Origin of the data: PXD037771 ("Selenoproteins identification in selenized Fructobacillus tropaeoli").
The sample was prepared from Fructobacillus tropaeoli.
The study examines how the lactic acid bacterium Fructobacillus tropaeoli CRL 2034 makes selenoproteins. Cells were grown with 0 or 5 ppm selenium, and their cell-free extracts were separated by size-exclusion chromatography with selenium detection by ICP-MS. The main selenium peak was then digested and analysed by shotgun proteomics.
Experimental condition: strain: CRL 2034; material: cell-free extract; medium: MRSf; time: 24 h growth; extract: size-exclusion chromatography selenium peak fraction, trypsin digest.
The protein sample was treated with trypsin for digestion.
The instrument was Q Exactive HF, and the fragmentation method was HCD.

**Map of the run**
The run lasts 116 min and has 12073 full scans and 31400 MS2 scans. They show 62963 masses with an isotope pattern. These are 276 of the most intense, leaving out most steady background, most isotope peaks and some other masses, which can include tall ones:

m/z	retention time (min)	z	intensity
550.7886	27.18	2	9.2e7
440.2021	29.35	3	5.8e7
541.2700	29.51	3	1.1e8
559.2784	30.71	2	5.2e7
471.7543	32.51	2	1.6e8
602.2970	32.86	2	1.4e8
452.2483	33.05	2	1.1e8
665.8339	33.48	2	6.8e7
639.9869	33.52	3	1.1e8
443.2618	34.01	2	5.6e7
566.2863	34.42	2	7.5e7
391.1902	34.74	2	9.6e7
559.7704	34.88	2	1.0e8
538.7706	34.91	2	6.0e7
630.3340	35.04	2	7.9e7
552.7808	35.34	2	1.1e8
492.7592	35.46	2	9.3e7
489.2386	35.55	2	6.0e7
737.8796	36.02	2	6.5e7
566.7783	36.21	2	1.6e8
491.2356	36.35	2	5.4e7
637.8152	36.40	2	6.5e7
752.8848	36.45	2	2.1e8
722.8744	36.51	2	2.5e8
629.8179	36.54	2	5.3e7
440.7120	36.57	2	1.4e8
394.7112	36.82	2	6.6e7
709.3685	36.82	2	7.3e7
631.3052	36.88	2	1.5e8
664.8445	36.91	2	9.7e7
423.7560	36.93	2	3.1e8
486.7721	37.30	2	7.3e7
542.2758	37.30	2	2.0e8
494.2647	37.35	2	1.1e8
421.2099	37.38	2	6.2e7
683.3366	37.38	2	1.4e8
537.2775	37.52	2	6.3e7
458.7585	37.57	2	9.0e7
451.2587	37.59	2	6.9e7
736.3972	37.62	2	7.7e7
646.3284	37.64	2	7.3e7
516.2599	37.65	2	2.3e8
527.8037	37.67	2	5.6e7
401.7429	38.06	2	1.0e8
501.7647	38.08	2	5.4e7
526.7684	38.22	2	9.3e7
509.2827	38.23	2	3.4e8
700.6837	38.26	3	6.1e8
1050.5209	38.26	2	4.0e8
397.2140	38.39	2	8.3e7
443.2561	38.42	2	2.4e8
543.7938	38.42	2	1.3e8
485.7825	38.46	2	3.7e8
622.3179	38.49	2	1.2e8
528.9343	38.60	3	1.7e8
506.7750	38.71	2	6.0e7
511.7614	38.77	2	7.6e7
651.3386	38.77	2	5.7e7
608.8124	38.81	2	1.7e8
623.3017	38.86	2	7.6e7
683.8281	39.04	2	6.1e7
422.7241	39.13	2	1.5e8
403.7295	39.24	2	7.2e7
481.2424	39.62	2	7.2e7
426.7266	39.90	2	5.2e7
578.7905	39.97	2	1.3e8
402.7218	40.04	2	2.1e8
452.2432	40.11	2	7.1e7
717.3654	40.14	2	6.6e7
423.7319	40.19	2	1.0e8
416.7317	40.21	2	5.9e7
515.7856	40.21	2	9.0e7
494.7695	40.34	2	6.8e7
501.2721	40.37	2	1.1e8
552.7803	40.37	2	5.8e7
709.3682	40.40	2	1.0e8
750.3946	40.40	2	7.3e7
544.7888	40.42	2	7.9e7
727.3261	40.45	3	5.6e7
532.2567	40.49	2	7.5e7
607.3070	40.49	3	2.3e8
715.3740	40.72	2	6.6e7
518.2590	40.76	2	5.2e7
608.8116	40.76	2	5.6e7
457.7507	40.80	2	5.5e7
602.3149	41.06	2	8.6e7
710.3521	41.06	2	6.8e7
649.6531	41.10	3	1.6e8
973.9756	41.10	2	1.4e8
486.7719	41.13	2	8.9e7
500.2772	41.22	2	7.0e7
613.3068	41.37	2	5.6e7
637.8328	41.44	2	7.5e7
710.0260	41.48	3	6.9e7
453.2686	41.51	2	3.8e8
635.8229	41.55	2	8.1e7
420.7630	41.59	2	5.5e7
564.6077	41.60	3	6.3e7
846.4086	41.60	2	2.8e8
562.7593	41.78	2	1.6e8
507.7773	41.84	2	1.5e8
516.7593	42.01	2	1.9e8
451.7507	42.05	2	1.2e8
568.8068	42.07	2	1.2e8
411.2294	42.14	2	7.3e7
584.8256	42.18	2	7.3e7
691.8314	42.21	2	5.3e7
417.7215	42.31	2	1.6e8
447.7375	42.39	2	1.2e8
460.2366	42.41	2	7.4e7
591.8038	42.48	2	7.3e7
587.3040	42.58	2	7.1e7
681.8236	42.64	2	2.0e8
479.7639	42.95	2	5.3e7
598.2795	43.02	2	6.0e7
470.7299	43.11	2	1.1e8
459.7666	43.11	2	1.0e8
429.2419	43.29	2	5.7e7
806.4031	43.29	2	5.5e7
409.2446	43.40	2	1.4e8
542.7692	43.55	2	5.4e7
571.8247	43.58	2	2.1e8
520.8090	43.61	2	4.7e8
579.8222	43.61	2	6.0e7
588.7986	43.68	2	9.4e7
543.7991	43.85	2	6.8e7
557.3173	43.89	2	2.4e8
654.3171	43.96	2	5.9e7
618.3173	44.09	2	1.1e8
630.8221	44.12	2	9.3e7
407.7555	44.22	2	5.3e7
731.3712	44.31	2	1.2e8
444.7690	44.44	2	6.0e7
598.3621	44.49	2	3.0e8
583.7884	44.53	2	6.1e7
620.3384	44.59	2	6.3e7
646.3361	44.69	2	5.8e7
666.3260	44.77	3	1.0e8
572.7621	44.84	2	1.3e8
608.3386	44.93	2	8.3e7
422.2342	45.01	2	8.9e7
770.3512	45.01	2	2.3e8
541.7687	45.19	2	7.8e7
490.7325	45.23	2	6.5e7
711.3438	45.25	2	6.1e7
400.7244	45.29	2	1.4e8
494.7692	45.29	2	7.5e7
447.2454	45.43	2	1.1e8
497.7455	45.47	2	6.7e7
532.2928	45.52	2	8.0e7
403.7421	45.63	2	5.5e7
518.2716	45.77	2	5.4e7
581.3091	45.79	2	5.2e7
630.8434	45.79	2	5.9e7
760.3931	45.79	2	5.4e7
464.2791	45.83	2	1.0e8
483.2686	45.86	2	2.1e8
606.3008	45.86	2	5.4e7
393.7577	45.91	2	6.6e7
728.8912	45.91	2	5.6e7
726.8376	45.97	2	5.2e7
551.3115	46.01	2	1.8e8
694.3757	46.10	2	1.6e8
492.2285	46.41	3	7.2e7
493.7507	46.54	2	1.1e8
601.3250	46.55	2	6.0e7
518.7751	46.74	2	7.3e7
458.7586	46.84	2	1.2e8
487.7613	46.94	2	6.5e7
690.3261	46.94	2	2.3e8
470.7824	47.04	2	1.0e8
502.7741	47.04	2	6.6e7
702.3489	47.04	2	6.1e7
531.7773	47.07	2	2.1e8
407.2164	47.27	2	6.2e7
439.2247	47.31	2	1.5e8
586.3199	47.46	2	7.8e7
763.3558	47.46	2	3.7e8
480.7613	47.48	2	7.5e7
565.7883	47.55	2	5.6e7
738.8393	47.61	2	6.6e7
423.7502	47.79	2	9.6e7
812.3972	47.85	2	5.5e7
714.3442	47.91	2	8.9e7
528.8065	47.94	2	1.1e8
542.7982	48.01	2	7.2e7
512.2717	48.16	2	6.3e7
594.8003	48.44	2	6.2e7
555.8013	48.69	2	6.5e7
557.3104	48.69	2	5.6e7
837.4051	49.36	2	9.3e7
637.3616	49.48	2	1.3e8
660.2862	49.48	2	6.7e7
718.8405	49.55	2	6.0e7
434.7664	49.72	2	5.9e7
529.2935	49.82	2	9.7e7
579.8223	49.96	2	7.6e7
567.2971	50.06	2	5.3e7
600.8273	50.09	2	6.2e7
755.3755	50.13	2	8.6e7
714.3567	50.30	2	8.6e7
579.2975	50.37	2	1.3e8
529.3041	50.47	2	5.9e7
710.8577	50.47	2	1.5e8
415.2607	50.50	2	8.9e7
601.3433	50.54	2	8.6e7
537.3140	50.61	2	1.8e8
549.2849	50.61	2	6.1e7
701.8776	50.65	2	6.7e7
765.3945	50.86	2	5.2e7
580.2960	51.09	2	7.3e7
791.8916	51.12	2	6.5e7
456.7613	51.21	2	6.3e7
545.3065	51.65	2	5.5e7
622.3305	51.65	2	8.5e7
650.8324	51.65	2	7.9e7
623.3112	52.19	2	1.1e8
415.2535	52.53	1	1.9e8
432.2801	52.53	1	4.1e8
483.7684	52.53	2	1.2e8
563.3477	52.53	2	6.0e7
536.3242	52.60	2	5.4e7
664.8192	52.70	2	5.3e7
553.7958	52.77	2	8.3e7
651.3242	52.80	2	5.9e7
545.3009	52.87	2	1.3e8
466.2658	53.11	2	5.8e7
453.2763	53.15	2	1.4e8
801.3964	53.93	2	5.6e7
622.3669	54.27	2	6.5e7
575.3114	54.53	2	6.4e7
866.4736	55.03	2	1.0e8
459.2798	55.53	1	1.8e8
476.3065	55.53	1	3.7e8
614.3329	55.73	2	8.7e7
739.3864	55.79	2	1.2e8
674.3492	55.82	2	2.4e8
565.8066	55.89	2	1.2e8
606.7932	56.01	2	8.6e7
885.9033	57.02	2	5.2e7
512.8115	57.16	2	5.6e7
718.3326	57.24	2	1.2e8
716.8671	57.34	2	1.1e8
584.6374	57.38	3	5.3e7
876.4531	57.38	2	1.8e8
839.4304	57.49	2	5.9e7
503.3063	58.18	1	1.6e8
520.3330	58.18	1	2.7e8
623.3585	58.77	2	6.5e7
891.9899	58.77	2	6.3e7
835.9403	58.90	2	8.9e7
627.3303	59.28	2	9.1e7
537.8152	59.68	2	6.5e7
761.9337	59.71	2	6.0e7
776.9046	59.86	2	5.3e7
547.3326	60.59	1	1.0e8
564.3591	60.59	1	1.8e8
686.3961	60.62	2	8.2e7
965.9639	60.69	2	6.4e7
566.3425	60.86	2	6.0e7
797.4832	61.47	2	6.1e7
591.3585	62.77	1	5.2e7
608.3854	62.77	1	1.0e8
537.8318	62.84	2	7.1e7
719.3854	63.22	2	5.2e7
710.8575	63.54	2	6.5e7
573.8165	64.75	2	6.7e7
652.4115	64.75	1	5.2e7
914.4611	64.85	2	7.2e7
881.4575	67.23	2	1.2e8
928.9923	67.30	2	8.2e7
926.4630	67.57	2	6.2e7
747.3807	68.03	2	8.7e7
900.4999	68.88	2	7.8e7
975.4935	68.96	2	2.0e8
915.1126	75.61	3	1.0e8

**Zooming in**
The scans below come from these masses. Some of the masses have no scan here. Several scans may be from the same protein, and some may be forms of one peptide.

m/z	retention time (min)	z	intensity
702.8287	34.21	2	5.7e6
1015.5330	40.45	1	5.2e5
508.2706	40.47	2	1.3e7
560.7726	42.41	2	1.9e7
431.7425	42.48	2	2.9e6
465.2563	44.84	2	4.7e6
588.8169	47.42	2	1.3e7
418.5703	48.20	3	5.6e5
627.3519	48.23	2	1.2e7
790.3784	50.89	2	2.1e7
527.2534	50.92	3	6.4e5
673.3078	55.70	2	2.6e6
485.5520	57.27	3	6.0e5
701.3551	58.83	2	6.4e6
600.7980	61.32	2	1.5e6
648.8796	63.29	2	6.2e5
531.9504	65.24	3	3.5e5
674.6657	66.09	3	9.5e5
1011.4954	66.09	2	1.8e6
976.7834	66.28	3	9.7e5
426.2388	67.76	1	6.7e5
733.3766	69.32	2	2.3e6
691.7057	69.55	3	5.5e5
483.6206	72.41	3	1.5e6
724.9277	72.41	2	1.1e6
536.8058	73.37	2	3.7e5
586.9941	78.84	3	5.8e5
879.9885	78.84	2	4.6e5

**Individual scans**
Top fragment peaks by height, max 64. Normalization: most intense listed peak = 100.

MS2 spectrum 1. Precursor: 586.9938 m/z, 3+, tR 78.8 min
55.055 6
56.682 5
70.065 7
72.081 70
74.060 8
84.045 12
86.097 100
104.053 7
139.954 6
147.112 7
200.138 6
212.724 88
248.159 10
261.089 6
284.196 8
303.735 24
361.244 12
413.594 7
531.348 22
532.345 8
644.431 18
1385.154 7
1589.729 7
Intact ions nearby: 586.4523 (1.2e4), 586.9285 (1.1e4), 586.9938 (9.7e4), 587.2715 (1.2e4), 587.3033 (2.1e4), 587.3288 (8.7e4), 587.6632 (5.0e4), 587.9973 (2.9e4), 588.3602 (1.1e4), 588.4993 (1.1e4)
ID: QVMEQATDVLLGILTK
Confidence: highly likely, 90%
Labelled peaks:
147.112 → y1
74.060 → y1++
248.159 → y2
361.244 → y3
531.348 → y5
644.431 → y6
200.138 → a2
261.089 → ME internal
284.196 → LLG internal
72.081 → immonium V
84.045 → immonium E-H2O
86.097 → immonium L/I
104.053 → immonium M

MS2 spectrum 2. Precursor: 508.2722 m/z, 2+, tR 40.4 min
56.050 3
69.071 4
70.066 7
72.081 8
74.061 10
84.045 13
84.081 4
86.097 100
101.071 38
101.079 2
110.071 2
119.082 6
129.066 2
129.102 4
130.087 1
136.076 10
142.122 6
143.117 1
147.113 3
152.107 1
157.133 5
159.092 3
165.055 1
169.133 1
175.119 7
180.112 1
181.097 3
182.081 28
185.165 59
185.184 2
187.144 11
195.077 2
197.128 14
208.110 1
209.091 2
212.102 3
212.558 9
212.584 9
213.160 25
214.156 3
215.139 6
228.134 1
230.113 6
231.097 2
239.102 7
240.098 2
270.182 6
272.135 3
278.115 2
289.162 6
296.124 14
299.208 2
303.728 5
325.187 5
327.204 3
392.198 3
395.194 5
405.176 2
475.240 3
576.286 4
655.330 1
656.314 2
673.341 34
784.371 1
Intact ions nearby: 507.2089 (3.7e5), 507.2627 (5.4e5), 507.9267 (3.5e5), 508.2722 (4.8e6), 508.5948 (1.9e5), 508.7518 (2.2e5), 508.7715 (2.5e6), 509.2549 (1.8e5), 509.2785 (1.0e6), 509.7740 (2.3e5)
ID: ITQPTWNR
Confidence: almost certain, 99%
Labelled peaks:
175.119 → y1
289.162 → y2
475.240 → y3
576.286 → y4
673.341 → y5
215.139 → b2
272.135 → y2-NH3
655.330 → y5-H2O
656.314 → y5-NH3
784.371 → y6-NH3
392.198 → y6-H2O++
197.128 → b2-H2O
325.187 → b3-H2O
187.144 → a2
70.066 → immonium P
74.061 → immonium T
84.045 → immonium Q-NH3
86.097 → immonium L/I
101.071 → immonium Q
159.092 → immonium W

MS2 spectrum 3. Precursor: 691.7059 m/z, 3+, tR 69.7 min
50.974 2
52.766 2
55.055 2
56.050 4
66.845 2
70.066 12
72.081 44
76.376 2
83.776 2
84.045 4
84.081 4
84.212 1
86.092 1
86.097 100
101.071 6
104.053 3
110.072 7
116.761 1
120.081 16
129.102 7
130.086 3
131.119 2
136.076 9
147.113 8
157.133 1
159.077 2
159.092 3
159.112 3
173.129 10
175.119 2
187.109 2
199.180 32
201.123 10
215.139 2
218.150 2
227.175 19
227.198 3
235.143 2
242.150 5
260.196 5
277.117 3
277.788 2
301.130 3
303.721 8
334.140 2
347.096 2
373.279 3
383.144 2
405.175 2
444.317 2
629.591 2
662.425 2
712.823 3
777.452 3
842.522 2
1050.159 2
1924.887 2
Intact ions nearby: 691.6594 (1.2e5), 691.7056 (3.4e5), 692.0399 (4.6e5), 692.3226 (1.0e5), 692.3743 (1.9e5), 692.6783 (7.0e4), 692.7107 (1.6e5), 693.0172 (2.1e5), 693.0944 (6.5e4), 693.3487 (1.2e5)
ID: LLLQYHENDAVDAFALLK
Confidence: highly likely, 90%
Labelled peaks:
147.113 → y1
260.196 → y2
373.279 → y3
444.317 → y4
662.425 → y6
777.452 → y7
227.175 → b2
129.102 → y1-H2O
130.086 → y1-NH3
199.180 → a2
242.150 → LQ internal
301.130 → YH internal
334.140 → DAF internal
405.175 → DAFA internal
72.081 → immonium V
84.045 → immonium E-H2O
84.081 → immonium K-NH3
86.097 → immonium L/I
101.071 → immonium Q
110.072 → immonium H
120.081 → immonium F
136.076 → immonium Y

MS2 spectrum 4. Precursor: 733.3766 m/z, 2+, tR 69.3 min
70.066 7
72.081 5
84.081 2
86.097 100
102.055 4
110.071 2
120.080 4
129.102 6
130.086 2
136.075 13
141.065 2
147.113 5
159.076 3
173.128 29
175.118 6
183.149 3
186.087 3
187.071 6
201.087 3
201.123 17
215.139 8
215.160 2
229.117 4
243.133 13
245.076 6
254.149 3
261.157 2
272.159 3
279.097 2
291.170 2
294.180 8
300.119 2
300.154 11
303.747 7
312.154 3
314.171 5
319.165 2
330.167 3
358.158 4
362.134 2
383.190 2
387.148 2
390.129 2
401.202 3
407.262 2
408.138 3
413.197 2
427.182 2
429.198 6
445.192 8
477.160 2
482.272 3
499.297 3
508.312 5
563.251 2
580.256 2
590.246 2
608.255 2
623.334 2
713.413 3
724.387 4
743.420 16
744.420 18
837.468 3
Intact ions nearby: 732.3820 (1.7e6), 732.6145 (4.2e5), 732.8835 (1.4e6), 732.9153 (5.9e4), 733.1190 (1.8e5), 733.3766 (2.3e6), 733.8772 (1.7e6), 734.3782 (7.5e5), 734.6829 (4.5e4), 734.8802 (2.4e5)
ID: ADLEAELTDTIFK
Confidence: almost certain, 99%
Labelled peaks:
147.113 → y1
294.180 → y2
407.262 → y3
508.312 → y4
623.334 → y5
724.387 → y6
837.468 → y7
187.071 → b2
300.154 → b3
429.198 → b4
129.102 → y1-H2O
130.086 → y1-NH3
159.076 → a2
272.159 → a3
401.202 → a4
201.087 → EA internal
201.123 → DL-CO internal
215.139 → LT internal
229.117 → DL internal
243.133 → LE internal
261.157 → IF internal
312.154 → LTD-H2O internal
314.171 → LEA internal
330.167 → LTD internal
358.158 → DLE internal
84.081 → immonium K-NH3
86.097 → immonium L/I
102.055 → immonium E
120.080 → immonium F

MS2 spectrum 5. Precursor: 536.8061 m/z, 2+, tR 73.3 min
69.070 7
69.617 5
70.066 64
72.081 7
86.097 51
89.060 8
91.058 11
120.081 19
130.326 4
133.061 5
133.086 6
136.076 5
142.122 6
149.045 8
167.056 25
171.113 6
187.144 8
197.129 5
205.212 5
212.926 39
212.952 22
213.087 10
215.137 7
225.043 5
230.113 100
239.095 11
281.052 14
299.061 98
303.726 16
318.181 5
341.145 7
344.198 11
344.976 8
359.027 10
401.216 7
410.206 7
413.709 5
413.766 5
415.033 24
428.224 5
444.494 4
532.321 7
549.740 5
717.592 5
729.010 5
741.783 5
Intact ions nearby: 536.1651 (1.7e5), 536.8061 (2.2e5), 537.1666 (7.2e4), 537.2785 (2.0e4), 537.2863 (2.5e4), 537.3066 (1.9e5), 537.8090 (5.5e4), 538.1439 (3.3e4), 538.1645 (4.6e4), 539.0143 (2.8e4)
ID: ITFLGLPTPN
Confidence: more likely than not, 65%
Also possible: something unlisted (less likely, 35%)
Labelled peaks:
133.061 → y1
230.113 → y2
215.137 → b2
532.321 → b5
213.087 → y2-NH3
410.206 → y4-H2O
197.129 → b2-H2O
344.198 → b3-H2O
187.144 → a2
171.113 → LG internal
318.181 → FLG internal
70.066 → immonium P
86.097 → immonium L/I
120.081 → immonium F

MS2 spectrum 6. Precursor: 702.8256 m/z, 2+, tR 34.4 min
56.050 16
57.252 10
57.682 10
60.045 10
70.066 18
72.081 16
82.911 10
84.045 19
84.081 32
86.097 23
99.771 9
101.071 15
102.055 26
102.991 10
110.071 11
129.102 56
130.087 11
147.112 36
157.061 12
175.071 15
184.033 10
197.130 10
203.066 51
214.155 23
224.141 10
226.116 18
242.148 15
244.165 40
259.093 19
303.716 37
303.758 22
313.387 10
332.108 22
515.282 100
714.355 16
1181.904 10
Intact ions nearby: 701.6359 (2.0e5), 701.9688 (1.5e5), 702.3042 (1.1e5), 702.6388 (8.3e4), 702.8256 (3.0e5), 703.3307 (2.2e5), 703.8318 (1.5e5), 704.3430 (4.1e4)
ID: SDEESQTIPSSPK
Confidence: highly likely, 90%
Labelled peaks:
147.112 → y1
244.165 → y2
515.282 → y5
203.066 → b2
332.108 → b3
129.102 → y1-H2O
130.087 → y1-NH3
60.045 → a1
175.071 → a2
259.093 → EE internal
70.066 → immonium P
84.045 → immonium E-H2O
84.081 → immonium K-NH3
86.097 → immonium L/I
101.071 → immonium Q
102.055 → immonium E

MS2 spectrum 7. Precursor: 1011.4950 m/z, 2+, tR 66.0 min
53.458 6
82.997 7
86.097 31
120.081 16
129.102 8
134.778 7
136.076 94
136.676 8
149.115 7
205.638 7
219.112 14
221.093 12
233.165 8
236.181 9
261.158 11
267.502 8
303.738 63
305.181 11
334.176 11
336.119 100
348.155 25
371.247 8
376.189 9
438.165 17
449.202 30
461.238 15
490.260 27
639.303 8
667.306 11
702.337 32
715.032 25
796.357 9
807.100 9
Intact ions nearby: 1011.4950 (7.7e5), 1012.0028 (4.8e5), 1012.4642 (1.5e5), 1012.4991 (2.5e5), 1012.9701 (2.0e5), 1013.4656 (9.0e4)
ID: DGYLFAELPSNLPDGQGTK
Confidence: highly likely, 90%
Labelled peaks:
305.181 → y3
490.260 → y5
702.337 → y7
336.119 → b3
449.202 → b4
667.306 → b6
796.357 → b7
129.102 → y1-H2O
219.112 → FA internal
221.093 → GY internal
233.165 → LF-CO internal
261.158 → LF internal
334.176 → GYL internal
348.155 → FAE internal
461.238 → LFAE internal
86.097 → immonium L/I
120.081 → immonium F
136.076 → immonium Y

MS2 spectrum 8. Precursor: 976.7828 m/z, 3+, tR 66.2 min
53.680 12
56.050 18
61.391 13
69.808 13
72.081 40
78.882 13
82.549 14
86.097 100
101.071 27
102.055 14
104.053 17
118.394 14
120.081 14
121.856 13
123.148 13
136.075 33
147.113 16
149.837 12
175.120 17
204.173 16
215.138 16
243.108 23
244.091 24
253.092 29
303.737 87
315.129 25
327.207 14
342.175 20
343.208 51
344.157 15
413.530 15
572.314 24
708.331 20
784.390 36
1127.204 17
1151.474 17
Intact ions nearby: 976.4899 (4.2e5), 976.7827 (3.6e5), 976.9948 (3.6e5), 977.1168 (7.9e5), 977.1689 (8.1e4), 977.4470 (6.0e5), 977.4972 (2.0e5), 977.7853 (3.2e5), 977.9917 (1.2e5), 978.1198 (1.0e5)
ID: DHQEVVEYANEAMTDLGIEPDTQPAR
Confidence: about even, 60%
Also possible: something unlisted (about even, 40%)
Labelled peaks:
175.120 → y1
343.208 → y3
572.314 → y5
784.390 → y7
253.092 → b2
708.331 → b6
244.091 → NE internal
315.129 → ANE internal
72.081 → immonium V
86.097 → immonium L/I
101.071 → immonium Q
102.055 → immonium E
104.053 → immonium M
136.075 → immonium Y

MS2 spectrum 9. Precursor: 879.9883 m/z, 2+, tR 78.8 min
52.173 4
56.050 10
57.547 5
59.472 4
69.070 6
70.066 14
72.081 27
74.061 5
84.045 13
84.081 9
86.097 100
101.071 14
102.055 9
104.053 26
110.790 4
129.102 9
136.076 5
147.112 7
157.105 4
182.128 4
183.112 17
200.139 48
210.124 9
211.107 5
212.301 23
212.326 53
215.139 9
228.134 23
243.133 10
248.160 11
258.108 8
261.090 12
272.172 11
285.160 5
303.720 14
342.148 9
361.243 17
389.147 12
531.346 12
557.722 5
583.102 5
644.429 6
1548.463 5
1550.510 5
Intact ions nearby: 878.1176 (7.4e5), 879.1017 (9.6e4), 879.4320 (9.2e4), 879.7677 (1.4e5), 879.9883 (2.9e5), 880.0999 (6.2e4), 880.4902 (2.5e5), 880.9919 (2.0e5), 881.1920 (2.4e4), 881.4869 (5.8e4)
The same neutral mass as scan 1, in a different charge state and at about the same time. Shared peaks include that scan's y1, y2, y3, y5 and y6.
ID: QVMEQATDVLLGILTK
Confidence: highly likely, 90%
Labelled peaks:
147.112 → y1
248.160 → y2
361.243 → y3
531.346 → y5
644.429 → y6
228.134 → b2
129.102 → y1-H2O
210.124 → b2-H2O
211.107 → b2-NH3
342.148 → b3-NH3
101.071 → a1
200.139 → a2
215.139 → LT internal
258.108 → EQ internal
261.090 → ME internal
389.147 → MEQ internal
72.081 → immonium V
74.061 → immonium T
84.045 → immonium E-H2O
84.081 → immonium K-NH3
86.097 → immonium L/I
102.055 → immonium E
104.053 → immonium M

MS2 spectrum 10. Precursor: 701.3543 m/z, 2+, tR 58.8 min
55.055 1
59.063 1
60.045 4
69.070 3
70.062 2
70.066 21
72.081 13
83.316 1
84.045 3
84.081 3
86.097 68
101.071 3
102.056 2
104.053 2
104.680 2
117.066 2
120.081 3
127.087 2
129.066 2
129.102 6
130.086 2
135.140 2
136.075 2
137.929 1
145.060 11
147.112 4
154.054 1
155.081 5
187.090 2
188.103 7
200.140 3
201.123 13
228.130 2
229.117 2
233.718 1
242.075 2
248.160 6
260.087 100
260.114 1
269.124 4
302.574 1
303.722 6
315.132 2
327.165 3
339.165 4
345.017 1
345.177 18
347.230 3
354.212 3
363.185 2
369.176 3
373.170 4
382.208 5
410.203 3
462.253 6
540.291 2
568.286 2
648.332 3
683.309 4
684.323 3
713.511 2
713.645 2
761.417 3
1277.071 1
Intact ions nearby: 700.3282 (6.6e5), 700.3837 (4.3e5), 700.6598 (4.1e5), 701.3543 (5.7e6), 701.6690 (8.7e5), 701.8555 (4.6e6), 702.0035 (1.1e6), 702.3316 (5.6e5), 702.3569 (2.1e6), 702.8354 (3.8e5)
ID: SGDIPGNLWDVTK
Confidence: almost certain, 99%
Labelled peaks:
147.112 → y1
248.160 → y2
347.230 → y3
462.253 → y4
648.332 → y5
761.417 → y6
145.060 → b2
260.087 → b3
373.170 → b4
129.102 → y1-H2O
130.086 → y1-NH3
242.075 → b3-H2O
60.045 → a1
117.066 → a2
345.177 → a4
127.087 → PG-CO internal
155.081 → PG internal
201.123 → VT internal
229.117 → DI internal
269.124 → PGN internal
382.208 → IPGN internal
568.286 → PGNLW internal
683.309 → PGNLWD internal
70.066 → immonium P
72.081 → immonium V
84.081 → immonium K-NH3
86.097 → immonium L/I

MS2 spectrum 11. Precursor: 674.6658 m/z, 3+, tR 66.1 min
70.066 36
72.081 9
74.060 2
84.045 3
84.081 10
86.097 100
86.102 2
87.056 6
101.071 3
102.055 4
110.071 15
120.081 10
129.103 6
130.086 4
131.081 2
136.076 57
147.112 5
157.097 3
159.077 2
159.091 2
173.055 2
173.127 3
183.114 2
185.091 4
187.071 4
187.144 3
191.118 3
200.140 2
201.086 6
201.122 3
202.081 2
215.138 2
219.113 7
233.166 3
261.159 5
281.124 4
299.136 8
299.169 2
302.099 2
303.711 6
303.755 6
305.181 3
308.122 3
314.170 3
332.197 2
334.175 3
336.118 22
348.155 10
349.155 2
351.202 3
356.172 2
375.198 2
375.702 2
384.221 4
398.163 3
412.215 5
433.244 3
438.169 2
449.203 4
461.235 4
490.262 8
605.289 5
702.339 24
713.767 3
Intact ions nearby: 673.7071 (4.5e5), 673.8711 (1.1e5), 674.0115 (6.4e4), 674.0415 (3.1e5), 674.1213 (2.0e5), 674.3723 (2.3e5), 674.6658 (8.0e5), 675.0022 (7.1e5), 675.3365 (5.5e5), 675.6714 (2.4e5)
Same neutral mass as scan 7, in a different charge state and at about the same time. The peaks in common include scan 7's b3, b4, y3, y5 and y7.
ID: DGYLFAELPSNLPDGQGTK
Confidence: almost certain, 99%
Labelled peaks:
147.112 → y1
74.060 → y1++
305.181 → y3
433.244 → y4
490.262 → y5
605.289 → y6
702.339 → y7
173.055 → b2
336.118 → b3
449.203 → b4
129.103 → y1-H2O
130.086 → y1-NH3
308.122 → a3
131.081 → GT-CO internal
157.097 → PS-CO internal
159.077 → GT internal
185.091 → PS internal
191.118 → FA-CO internal
201.086 → AE internal
202.081 → SN internal
219.113 → FA internal
233.166 → LF-CO internal
261.159 → LF internal
281.124 → PSN-H2O internal
299.136 → PSN internal
314.170 → AEL internal
332.197 → LFA internal
334.175 → GYL internal
348.155 → FAE internal
412.215 → LPSN internal
461.235 → LFAE internal
70.066 → immonium P
84.045 → immonium E-H2O
84.081 → immonium K-NH3
86.097 → immonium L/I
87.056 → immonium N
101.071 → immonium Q
102.055 → immonium E
120.081 → immonium F
136.076 → immonium Y

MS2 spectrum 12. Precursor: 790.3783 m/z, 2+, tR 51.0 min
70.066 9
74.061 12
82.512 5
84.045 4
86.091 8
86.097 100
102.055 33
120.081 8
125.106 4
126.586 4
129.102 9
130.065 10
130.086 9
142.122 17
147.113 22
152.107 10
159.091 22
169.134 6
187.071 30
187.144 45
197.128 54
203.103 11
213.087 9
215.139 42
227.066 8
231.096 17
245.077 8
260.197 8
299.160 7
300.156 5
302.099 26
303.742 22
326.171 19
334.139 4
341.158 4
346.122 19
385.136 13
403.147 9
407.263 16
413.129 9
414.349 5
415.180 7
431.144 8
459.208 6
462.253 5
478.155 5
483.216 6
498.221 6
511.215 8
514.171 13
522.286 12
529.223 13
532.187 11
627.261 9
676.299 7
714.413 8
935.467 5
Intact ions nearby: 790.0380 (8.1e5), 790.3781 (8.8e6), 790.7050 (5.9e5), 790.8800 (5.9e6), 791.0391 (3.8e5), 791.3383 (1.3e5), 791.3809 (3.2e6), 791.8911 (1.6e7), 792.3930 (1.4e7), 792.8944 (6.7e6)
ID: LTEDGEPSSAADFIK
Confidence: almost certain, 99%
Labelled peaks:
147.113 → y1
260.197 → y2
407.263 → y3
522.286 → y4
935.467 → y9
215.139 → b2
459.208 → b4
129.102 → y1-H2O
130.086 → y1-NH3
197.128 → b2-H2O
326.171 → b3-H2O
498.221 → b5-H2O
627.261 → b6-H2O
187.144 → a2
187.071 → GE internal
203.103 → TE-CO internal
213.087 → TE-H2O internal
227.066 → ED-H2O internal
231.096 → TE internal
245.077 → ED internal
302.099 → EDG internal
334.139 → ADF internal
346.122 → TED internal
403.147 → TEDG internal
529.223 → PSSAAD internal
70.066 → immonium P
74.061 → immonium T
84.045 → immonium E-H2O
86.097 → immonium L/I
102.055 → immonium E
120.081 → immonium F

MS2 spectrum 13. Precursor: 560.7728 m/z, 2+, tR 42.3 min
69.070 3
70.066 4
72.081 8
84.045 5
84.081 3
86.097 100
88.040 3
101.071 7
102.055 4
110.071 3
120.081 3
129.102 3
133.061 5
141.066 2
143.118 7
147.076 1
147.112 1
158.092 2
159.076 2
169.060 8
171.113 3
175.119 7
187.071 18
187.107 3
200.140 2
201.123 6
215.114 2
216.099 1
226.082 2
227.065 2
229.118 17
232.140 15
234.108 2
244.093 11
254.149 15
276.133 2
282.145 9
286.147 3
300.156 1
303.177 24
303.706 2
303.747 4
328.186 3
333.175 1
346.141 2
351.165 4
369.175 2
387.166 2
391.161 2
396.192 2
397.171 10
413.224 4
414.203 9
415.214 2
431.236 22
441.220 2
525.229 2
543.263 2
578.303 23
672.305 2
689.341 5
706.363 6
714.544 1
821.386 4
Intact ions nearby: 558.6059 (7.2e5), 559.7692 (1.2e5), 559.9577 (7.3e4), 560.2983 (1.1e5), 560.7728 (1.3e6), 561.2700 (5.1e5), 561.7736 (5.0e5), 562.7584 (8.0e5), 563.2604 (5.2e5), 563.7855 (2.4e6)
ID: EGIDQFQAGR
Confidence: almost certain, 99%
Labelled peaks:
175.119 → y1
232.140 → y2
303.177 → y3
431.236 → y4
578.303 → y5
706.363 → y6
821.386 → y7
187.071 → b2
300.156 → b3
158.092 → y1-NH3
215.114 → y2-NH3
413.224 → y4-H2O
689.341 → y6-NH3
169.060 → b2-H2O
282.145 → b3-H2O
397.171 → b4-H2O
525.229 → b5-H2O
672.305 → b6-H2O
102.055 → a1
159.076 → a2
143.118 → GI-CO internal
171.113 → GI internal
201.123 → ID-CO internal
216.099 → DQ-CO internal
229.118 → ID internal
244.093 → DQ internal
276.133 → QF internal
391.161 → DQF internal
84.045 → immonium E-H2O
86.097 → immonium L/I
88.040 → immonium D
101.071 → immonium Q
120.081 → immonium F

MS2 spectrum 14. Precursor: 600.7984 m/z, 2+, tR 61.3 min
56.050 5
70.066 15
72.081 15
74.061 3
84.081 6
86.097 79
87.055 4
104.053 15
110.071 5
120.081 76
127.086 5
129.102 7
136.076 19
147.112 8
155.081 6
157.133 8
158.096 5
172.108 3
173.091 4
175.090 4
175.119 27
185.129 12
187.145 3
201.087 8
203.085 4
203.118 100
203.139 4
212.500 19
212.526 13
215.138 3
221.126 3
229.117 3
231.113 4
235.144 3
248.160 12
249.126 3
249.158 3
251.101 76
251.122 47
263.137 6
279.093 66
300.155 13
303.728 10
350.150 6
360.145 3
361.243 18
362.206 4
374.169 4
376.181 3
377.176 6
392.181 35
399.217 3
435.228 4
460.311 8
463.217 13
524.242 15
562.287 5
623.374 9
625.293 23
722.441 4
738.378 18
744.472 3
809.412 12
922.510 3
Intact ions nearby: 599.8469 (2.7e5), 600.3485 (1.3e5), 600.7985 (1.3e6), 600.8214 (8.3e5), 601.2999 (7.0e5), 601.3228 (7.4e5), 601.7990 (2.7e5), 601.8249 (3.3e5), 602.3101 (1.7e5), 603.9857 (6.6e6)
ID: DYLALTFSDR
Confidence: almost certain, 99%
Labelled peaks:
175.119 → y1
377.176 → y3
524.242 → y4
625.293 → y5
738.378 → y6
809.412 → y7
279.093 → b2
392.181 → b3
463.217 → b4
360.145 → y3-NH3
374.169 → b3-H2O
251.101 → a2
157.133 → LA-CO internal
185.129 → LA internal
187.145 → LT-CO internal
215.138 → LT internal
362.206 → LTF internal
74.061 → immonium T
86.097 → immonium L/I
120.081 → immonium F
136.076 → immonium Y
Likely also present: FMAEVYVLTK [z=2] - y1 147.112, y2 248.160, b3 350.150, y3 361.243, y4 460.311, y5 623.374, y6 722.441

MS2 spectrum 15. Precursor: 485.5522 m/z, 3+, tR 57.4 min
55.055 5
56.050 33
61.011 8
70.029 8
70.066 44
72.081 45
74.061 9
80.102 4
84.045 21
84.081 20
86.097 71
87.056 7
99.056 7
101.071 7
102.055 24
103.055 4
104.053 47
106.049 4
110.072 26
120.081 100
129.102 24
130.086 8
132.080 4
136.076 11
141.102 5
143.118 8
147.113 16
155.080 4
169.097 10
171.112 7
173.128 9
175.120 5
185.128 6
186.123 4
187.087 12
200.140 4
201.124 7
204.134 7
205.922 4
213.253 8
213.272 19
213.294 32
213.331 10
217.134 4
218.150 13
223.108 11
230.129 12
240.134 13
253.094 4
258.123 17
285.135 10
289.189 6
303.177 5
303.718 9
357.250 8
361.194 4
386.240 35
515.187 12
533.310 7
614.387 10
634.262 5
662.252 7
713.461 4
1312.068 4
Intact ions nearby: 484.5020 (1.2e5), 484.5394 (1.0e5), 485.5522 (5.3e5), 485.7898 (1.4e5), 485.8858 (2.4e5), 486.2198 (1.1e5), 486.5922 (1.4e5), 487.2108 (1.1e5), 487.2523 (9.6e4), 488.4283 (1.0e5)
ID: FHDDFMEFPAAK
Confidence: almost certain, 99%
Labelled peaks:
147.113 → y1
74.061 → y1++
218.150 → y2
289.189 → y3
386.240 → y4
533.310 → y5
285.135 → b2
515.187 → b4
662.252 → b5
129.102 → y1-H2O
130.086 → y1-NH3
200.140 → y2-H2O
201.124 → y2-NH3
634.262 → a5
240.134 → PAA internal
70.066 → immonium P
84.045 → immonium E-H2O
84.081 → immonium K-NH3
102.055 → immonium E
104.053 → immonium M
110.072 → immonium H
120.081 → immonium F

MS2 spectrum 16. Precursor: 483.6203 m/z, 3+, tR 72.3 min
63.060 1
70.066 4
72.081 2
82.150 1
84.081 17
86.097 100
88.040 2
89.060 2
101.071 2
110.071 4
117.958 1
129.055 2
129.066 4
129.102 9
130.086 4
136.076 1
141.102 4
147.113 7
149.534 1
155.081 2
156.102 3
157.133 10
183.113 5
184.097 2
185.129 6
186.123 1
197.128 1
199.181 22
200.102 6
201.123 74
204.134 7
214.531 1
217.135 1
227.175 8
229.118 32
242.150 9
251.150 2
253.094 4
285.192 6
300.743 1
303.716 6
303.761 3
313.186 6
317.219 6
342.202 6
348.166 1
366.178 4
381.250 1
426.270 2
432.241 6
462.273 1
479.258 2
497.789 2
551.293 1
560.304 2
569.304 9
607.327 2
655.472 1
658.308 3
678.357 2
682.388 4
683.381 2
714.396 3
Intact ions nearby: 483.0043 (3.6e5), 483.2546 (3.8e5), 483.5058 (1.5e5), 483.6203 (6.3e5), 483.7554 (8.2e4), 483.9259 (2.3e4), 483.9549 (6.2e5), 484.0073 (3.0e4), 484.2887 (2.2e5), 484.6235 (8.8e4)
ID: DLLLAGALLHDLGK
Confidence: almost certain, 99%
Labelled peaks:
147.113 → y1
204.134 → y2
317.219 → y3
432.241 → y4
569.304 → y5
682.388 → y6
462.273 → y9++
497.789 → y10++
229.118 → b2
342.202 → b3
129.102 → y1-H2O
130.086 → y1-NH3
186.123 → y2-H2O
551.293 → y5-H2O
88.040 → a1
201.123 → a2
101.071 → AG-CO internal
129.066 → AG internal
157.133 → LA-CO internal
185.129 → LA internal
199.181 → LL-CO internal
200.102 → AGA internal
227.175 → LL internal
242.150 → LAG internal
251.150 → LH internal
253.094 → HD internal
313.186 → LAGA internal
366.178 → LHD internal
479.258 → LLHD internal
84.081 → immonium K-NH3
86.097 → immonium L/I
110.071 → immonium H

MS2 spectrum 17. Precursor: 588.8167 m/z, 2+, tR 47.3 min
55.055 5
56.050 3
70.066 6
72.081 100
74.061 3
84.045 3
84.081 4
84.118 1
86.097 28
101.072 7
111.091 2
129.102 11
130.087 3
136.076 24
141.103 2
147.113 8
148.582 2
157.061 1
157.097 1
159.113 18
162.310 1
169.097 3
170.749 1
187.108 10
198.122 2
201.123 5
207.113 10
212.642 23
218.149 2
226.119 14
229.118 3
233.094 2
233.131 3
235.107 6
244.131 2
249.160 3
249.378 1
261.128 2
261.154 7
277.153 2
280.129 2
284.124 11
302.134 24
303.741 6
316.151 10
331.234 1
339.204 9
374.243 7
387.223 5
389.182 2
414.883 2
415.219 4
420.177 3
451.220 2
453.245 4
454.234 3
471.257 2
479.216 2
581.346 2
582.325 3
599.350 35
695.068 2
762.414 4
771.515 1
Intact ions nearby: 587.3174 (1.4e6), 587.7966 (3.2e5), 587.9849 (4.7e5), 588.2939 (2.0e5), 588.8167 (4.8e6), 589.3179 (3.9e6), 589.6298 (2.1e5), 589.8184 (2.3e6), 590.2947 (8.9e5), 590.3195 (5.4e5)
ID: VSDLYPQLNK
Confidence: almost certain, 99%
Labelled peaks:
147.113 → y1
261.154 → y2
374.243 → y3
599.350 → y5
762.414 → y6
187.108 → b2
302.134 → b3
415.219 → b4
129.102 → y1-H2O
130.087 → y1-NH3
244.131 → y2-NH3
582.325 → y5-NH3
169.097 → b2-H2O
284.124 → b3-H2O
159.113 → a2
387.223 → a4
198.122 → PQ-CO internal
201.123 → DL-CO internal
226.119 → PQ internal
229.118 → DL internal
249.160 → LY-CO internal
277.153 → LY internal
316.151 → SDL internal
339.204 → PQL internal
389.182 → YPQ internal
453.245 → PQLN internal
479.216 → SDLY internal
70.066 → immonium P
72.081 → immonium V
84.045 → immonium Q-NH3
84.081 → immonium K-NH3
86.097 → immonium L/I
101.072 → immonium Q
136.076 → immonium Y

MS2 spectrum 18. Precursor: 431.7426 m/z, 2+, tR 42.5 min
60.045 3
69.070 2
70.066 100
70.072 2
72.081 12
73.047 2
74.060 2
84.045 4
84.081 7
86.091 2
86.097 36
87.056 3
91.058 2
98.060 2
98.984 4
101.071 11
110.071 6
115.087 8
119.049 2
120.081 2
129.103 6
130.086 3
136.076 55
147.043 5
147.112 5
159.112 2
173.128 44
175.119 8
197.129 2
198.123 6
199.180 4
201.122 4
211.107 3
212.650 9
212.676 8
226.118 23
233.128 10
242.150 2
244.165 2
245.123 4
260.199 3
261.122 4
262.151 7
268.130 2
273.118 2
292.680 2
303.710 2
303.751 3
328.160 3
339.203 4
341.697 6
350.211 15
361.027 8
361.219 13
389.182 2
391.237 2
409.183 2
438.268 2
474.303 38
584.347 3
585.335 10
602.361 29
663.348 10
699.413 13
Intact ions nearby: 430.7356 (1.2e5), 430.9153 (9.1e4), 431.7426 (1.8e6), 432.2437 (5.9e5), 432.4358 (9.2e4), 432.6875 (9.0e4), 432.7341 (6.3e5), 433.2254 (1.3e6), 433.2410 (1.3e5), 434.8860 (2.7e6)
ID: YPQLVSR
Confidence: almost certain, 99%
Labelled peaks:
175.119 → y1
262.151 → y2
361.219 → y3
474.303 → y4
602.361 → y5
699.413 → y6
350.211 → y6++
261.122 → b2
389.182 → b3
245.123 → y2-NH3
584.347 → y5-H2O
585.335 → y5-NH3
292.680 → y5-H2O++
341.697 → y6-NH3++
233.128 → a2
198.123 → PQ-CO internal
226.118 → PQ internal
242.150 → QL internal
339.203 → PQL internal
438.268 → PQLV internal
60.045 → immonium S
70.066 → immonium P
72.081 → immonium V
84.045 → immonium Q-NH3
86.097 → immonium L/I
101.071 → immonium Q
136.076 → immonium Y

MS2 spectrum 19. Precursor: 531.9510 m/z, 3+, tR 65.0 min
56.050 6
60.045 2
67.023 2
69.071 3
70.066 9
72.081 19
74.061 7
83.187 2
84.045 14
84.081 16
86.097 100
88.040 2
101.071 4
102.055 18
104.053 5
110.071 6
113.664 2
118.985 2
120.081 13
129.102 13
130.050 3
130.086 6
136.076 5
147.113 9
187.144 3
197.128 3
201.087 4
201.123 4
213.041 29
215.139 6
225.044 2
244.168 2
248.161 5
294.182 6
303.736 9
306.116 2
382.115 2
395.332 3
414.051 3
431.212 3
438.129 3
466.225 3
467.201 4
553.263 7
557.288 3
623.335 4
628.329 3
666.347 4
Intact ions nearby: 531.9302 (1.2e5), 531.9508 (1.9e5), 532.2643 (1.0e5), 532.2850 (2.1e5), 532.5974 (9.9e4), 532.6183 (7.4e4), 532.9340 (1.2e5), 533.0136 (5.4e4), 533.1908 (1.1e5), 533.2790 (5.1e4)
Against scan 4, the neutral mass is about 128.09 Da heavier. The peaks in common include scan 4's y1, y2 and y5. Shifted by that mass: scan 4's b4 to 557.288 (b5 here).
ID: KADLEAELTDTIFK
Confidence: highly likely, 90%
Labelled peaks:
147.113 → y1
74.061 → y1++
294.182 → y2
623.335 → y5
557.288 → b5
628.329 → b6
129.102 → y1-H2O
130.086 → y1-NH3
431.212 → LTDT internal
84.045 → immonium E-H2O
84.081 → immonium K-NH3
86.097 → immonium L/I
88.040 → immonium D
102.055 → immonium E
120.081 → immonium F

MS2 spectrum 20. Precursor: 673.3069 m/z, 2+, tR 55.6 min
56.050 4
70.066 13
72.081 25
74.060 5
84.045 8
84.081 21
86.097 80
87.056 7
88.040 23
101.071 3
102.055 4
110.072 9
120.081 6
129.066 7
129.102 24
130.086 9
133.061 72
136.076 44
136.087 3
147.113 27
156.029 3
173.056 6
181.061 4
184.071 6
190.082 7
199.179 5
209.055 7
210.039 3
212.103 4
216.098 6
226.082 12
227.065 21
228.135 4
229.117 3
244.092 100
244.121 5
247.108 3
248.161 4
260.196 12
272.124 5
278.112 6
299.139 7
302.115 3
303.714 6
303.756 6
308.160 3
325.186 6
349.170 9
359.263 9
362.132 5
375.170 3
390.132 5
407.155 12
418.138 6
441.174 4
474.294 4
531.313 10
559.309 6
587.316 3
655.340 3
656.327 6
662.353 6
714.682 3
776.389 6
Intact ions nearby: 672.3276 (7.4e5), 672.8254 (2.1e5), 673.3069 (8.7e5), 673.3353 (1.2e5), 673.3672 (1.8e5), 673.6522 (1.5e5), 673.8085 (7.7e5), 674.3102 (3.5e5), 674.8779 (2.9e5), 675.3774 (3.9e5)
ID: DQYYNMGDVLK
Confidence: almost certain, 99%
Labelled peaks:
147.113 → y1
260.196 → y2
359.263 → y3
474.294 → y4
531.313 → y5
662.353 → y6
776.389 → y7
244.092 → b2
407.155 → b3
129.102 → y1-H2O
130.086 → y1-NH3
226.082 → b2-H2O
227.065 → b2-NH3
390.132 → b3-NH3
88.040 → a1
216.098 → a2
173.056 → GD internal
272.124 → GDV internal
278.112 → YN internal
418.138 → NMGD internal
441.174 → YYN internal
72.081 → immonium V
84.045 → immonium Q-NH3
84.081 → immonium K-NH3
86.097 → immonium L/I
87.056 → immonium N
101.071 → immonium Q
136.076 → immonium Y

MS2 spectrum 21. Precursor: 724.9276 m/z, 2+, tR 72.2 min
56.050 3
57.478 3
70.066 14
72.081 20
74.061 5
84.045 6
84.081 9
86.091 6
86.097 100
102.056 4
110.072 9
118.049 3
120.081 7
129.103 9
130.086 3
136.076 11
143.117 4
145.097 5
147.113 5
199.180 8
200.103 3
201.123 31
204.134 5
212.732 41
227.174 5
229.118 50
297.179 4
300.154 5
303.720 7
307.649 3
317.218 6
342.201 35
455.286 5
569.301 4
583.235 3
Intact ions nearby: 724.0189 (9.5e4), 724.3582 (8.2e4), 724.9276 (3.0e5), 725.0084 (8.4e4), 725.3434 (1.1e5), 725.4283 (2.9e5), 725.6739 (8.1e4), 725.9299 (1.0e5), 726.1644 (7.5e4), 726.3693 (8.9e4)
Same neutral mass as scan 16, in a different charge state and at about the same time. Shared peaks include that scan's b2, b3, y1, y2, y3 and y5.
ID: DLLLAGALLHDLGK
Confidence: almost certain, 99%
Labelled peaks:
147.113 → y1
204.134 → y2
317.218 → y3
569.301 → y5
229.118 → b2
342.201 → b3
455.286 → b4
129.103 → y1-H2O
130.086 → y1-NH3
201.123 → a2
199.180 → LL-CO internal
200.103 → AGA internal
227.174 → LL internal
84.081 → immonium K-NH3
86.097 → immonium L/I
110.072 → immonium H

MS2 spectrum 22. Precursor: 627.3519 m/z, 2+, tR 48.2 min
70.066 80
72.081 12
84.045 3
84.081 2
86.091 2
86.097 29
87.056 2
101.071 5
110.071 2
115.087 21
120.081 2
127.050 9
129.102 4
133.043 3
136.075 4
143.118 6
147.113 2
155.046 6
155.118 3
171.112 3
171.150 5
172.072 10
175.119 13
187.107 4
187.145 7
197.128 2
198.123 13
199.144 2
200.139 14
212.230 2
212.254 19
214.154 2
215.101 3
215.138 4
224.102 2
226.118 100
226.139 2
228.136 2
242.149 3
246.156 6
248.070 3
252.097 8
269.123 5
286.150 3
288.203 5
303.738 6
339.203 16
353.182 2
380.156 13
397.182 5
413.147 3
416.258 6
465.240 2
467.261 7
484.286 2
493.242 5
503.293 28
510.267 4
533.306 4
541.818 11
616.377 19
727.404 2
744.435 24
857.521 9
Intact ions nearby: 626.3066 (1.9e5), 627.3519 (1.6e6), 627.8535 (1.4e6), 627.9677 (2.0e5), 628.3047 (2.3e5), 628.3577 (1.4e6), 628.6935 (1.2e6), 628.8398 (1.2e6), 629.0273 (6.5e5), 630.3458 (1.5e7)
ID: GNPQIQISQLR
Confidence: almost certain, 99%
Labelled peaks:
175.119 → y1
288.203 → y2
416.258 → y3
503.293 → y4
616.377 → y5
744.435 → y6
857.521 → y7
541.818 → y9++
172.072 → b2
269.123 → b3
397.182 → b4
510.267 → b5
727.404 → y6-NH3
484.286 → y8-H2O++
533.306 → y9-NH3++
155.046 → b2-NH3
252.097 → b3-NH3
380.156 → b4-NH3
493.242 → b5-NH3
198.123 → PQ-CO internal
214.154 → QI-CO internal
226.118 → PQ internal
242.149 → QI internal
339.203 → PQI internal
467.261 → PQIQ internal
70.066 → immonium P
84.045 → immonium Q-NH3
86.097 → immonium L/I
87.056 → immonium N
101.071 → immonium Q

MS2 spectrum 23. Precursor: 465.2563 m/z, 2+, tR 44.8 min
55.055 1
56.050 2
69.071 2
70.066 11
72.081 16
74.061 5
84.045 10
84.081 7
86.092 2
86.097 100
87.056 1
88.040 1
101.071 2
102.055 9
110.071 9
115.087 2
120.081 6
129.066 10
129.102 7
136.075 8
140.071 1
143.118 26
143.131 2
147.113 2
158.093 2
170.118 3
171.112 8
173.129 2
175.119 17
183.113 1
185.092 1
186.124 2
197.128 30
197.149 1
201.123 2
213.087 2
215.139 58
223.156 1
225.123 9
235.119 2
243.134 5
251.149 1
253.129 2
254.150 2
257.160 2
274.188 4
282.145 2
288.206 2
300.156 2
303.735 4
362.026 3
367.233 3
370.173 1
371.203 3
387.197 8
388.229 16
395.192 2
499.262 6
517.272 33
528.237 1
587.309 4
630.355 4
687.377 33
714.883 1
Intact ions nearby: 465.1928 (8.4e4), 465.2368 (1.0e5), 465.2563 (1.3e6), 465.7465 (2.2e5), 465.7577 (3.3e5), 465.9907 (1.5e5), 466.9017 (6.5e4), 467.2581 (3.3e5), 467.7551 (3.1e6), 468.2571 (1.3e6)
ID: EIGLENVR
Confidence: almost certain, 99%
Labelled peaks:
175.119 → y1
274.188 → y2
388.229 → y3
517.272 → y4
630.355 → y5
687.377 → y6
243.134 → b2
300.156 → b3
158.093 → y1-NH3
257.160 → y2-NH3
371.203 → y3-NH3
499.262 → y4-H2O
225.123 → b2-H2O
282.145 → b3-H2O
102.055 → a1
215.139 → a2
143.118 → IG-CO internal
171.112 → IG internal
72.081 → immonium V
84.045 → immonium E-H2O
86.097 → immonium L/I
87.056 → immonium N

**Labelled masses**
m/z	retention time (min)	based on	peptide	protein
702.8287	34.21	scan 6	SDEESQTIPSSPK	pepT
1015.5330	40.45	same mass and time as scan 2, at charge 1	ITQPTWNR	HD superfamily (YhaM) (A0ABN9YP78)
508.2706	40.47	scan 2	ITQPTWNR	HD superfamily (YhaM) (A0ABN9YP78)
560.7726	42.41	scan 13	EGIDQFQAGR	HD superfamily (YhaM) (A0ABN9YP78)
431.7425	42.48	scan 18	YPQLVSR	pepT
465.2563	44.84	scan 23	EIGLENVR	pepT
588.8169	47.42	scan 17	VSDLYPQLNK	HD superfamily (YhaM) (A0ABN9YP78)
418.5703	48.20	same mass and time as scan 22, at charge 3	GNPQIQISQLR	a variant or close relative of HD superfamily (YhaM) (A0ABN9YP78)
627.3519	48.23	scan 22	GNPQIQISQLR	a variant or close relative of HD superfamily (YhaM) (A0ABN9YP78)
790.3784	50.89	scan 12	LTEDGEPSSAADFIK	HD superfamily (YhaM) (A0ABN9YP78)
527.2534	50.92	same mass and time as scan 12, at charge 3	LTEDGEPSSAADFIK	HD superfamily (YhaM) (A0ABN9YP78)
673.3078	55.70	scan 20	DQYYNMGDVLK	pepT
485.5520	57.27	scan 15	FHDDFMEFPAAK	HD superfamily (YhaM) (A0ABN9YP78)
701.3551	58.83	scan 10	SGDIPGNLWDVTK	HD superfamily (YhaM) (A0ABN9YP78)
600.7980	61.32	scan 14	DYLALTFSDR	HD superfamily (YhaM) (A0ABN9YP78)
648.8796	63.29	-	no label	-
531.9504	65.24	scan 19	KADLEAELTDTIFK	a variant or close relative of HD superfamily (YhaM) (A0ABN9YP78)
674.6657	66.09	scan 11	DGYLFAELPSNLPDGQGTK	pepT
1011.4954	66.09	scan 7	DGYLFAELPSNLPDGQGTK	pepT
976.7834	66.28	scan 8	DHQEVVEYANEAMTDLGIEPDTQPAR (uncertain)	pepT, if the peptide is right
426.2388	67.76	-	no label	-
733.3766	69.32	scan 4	ADLEAELTDTIFK	a variant or close relative of HD superfamily (YhaM) (A0ABN9YP78)
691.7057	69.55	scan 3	LLLQYHENDAVDAFALLK	HD superfamily (YhaM) (A0ABN9YP78)
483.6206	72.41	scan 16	DLLLAGALLHDLGK	HD superfamily (YhaM) (A0ABN9YP78)
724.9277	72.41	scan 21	DLLLAGALLHDLGK	HD superfamily (YhaM) (A0ABN9YP78)
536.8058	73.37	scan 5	ITFLGLPTPN (uncertain)	pepT, if the peptide is right
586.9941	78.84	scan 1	QVMEQATDVLLGILTK	pepT
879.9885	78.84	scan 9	QVMEQATDVLLGILTK	pepT

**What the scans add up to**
- Scans 1, 6, 7, 9, 11, 18, 20 and 23: 6 peptides of Peptidase T (pepT, A0ABN9YQ02). These scans cover residues 5-11, 22-34, 48-55, 59-77, 322-332 and 393-408 of its 413 residues. Scans 5 and 8 may belong here too.
- Scans 2, 3, 4, 10, 12, 13, 14, 15, 16, 17, 19, 21 and 22: 12 peptides of HD superfamily (YhaM) (R53137_KAKDMLNK_00578, A0ABN9YP78) or of its close relatives.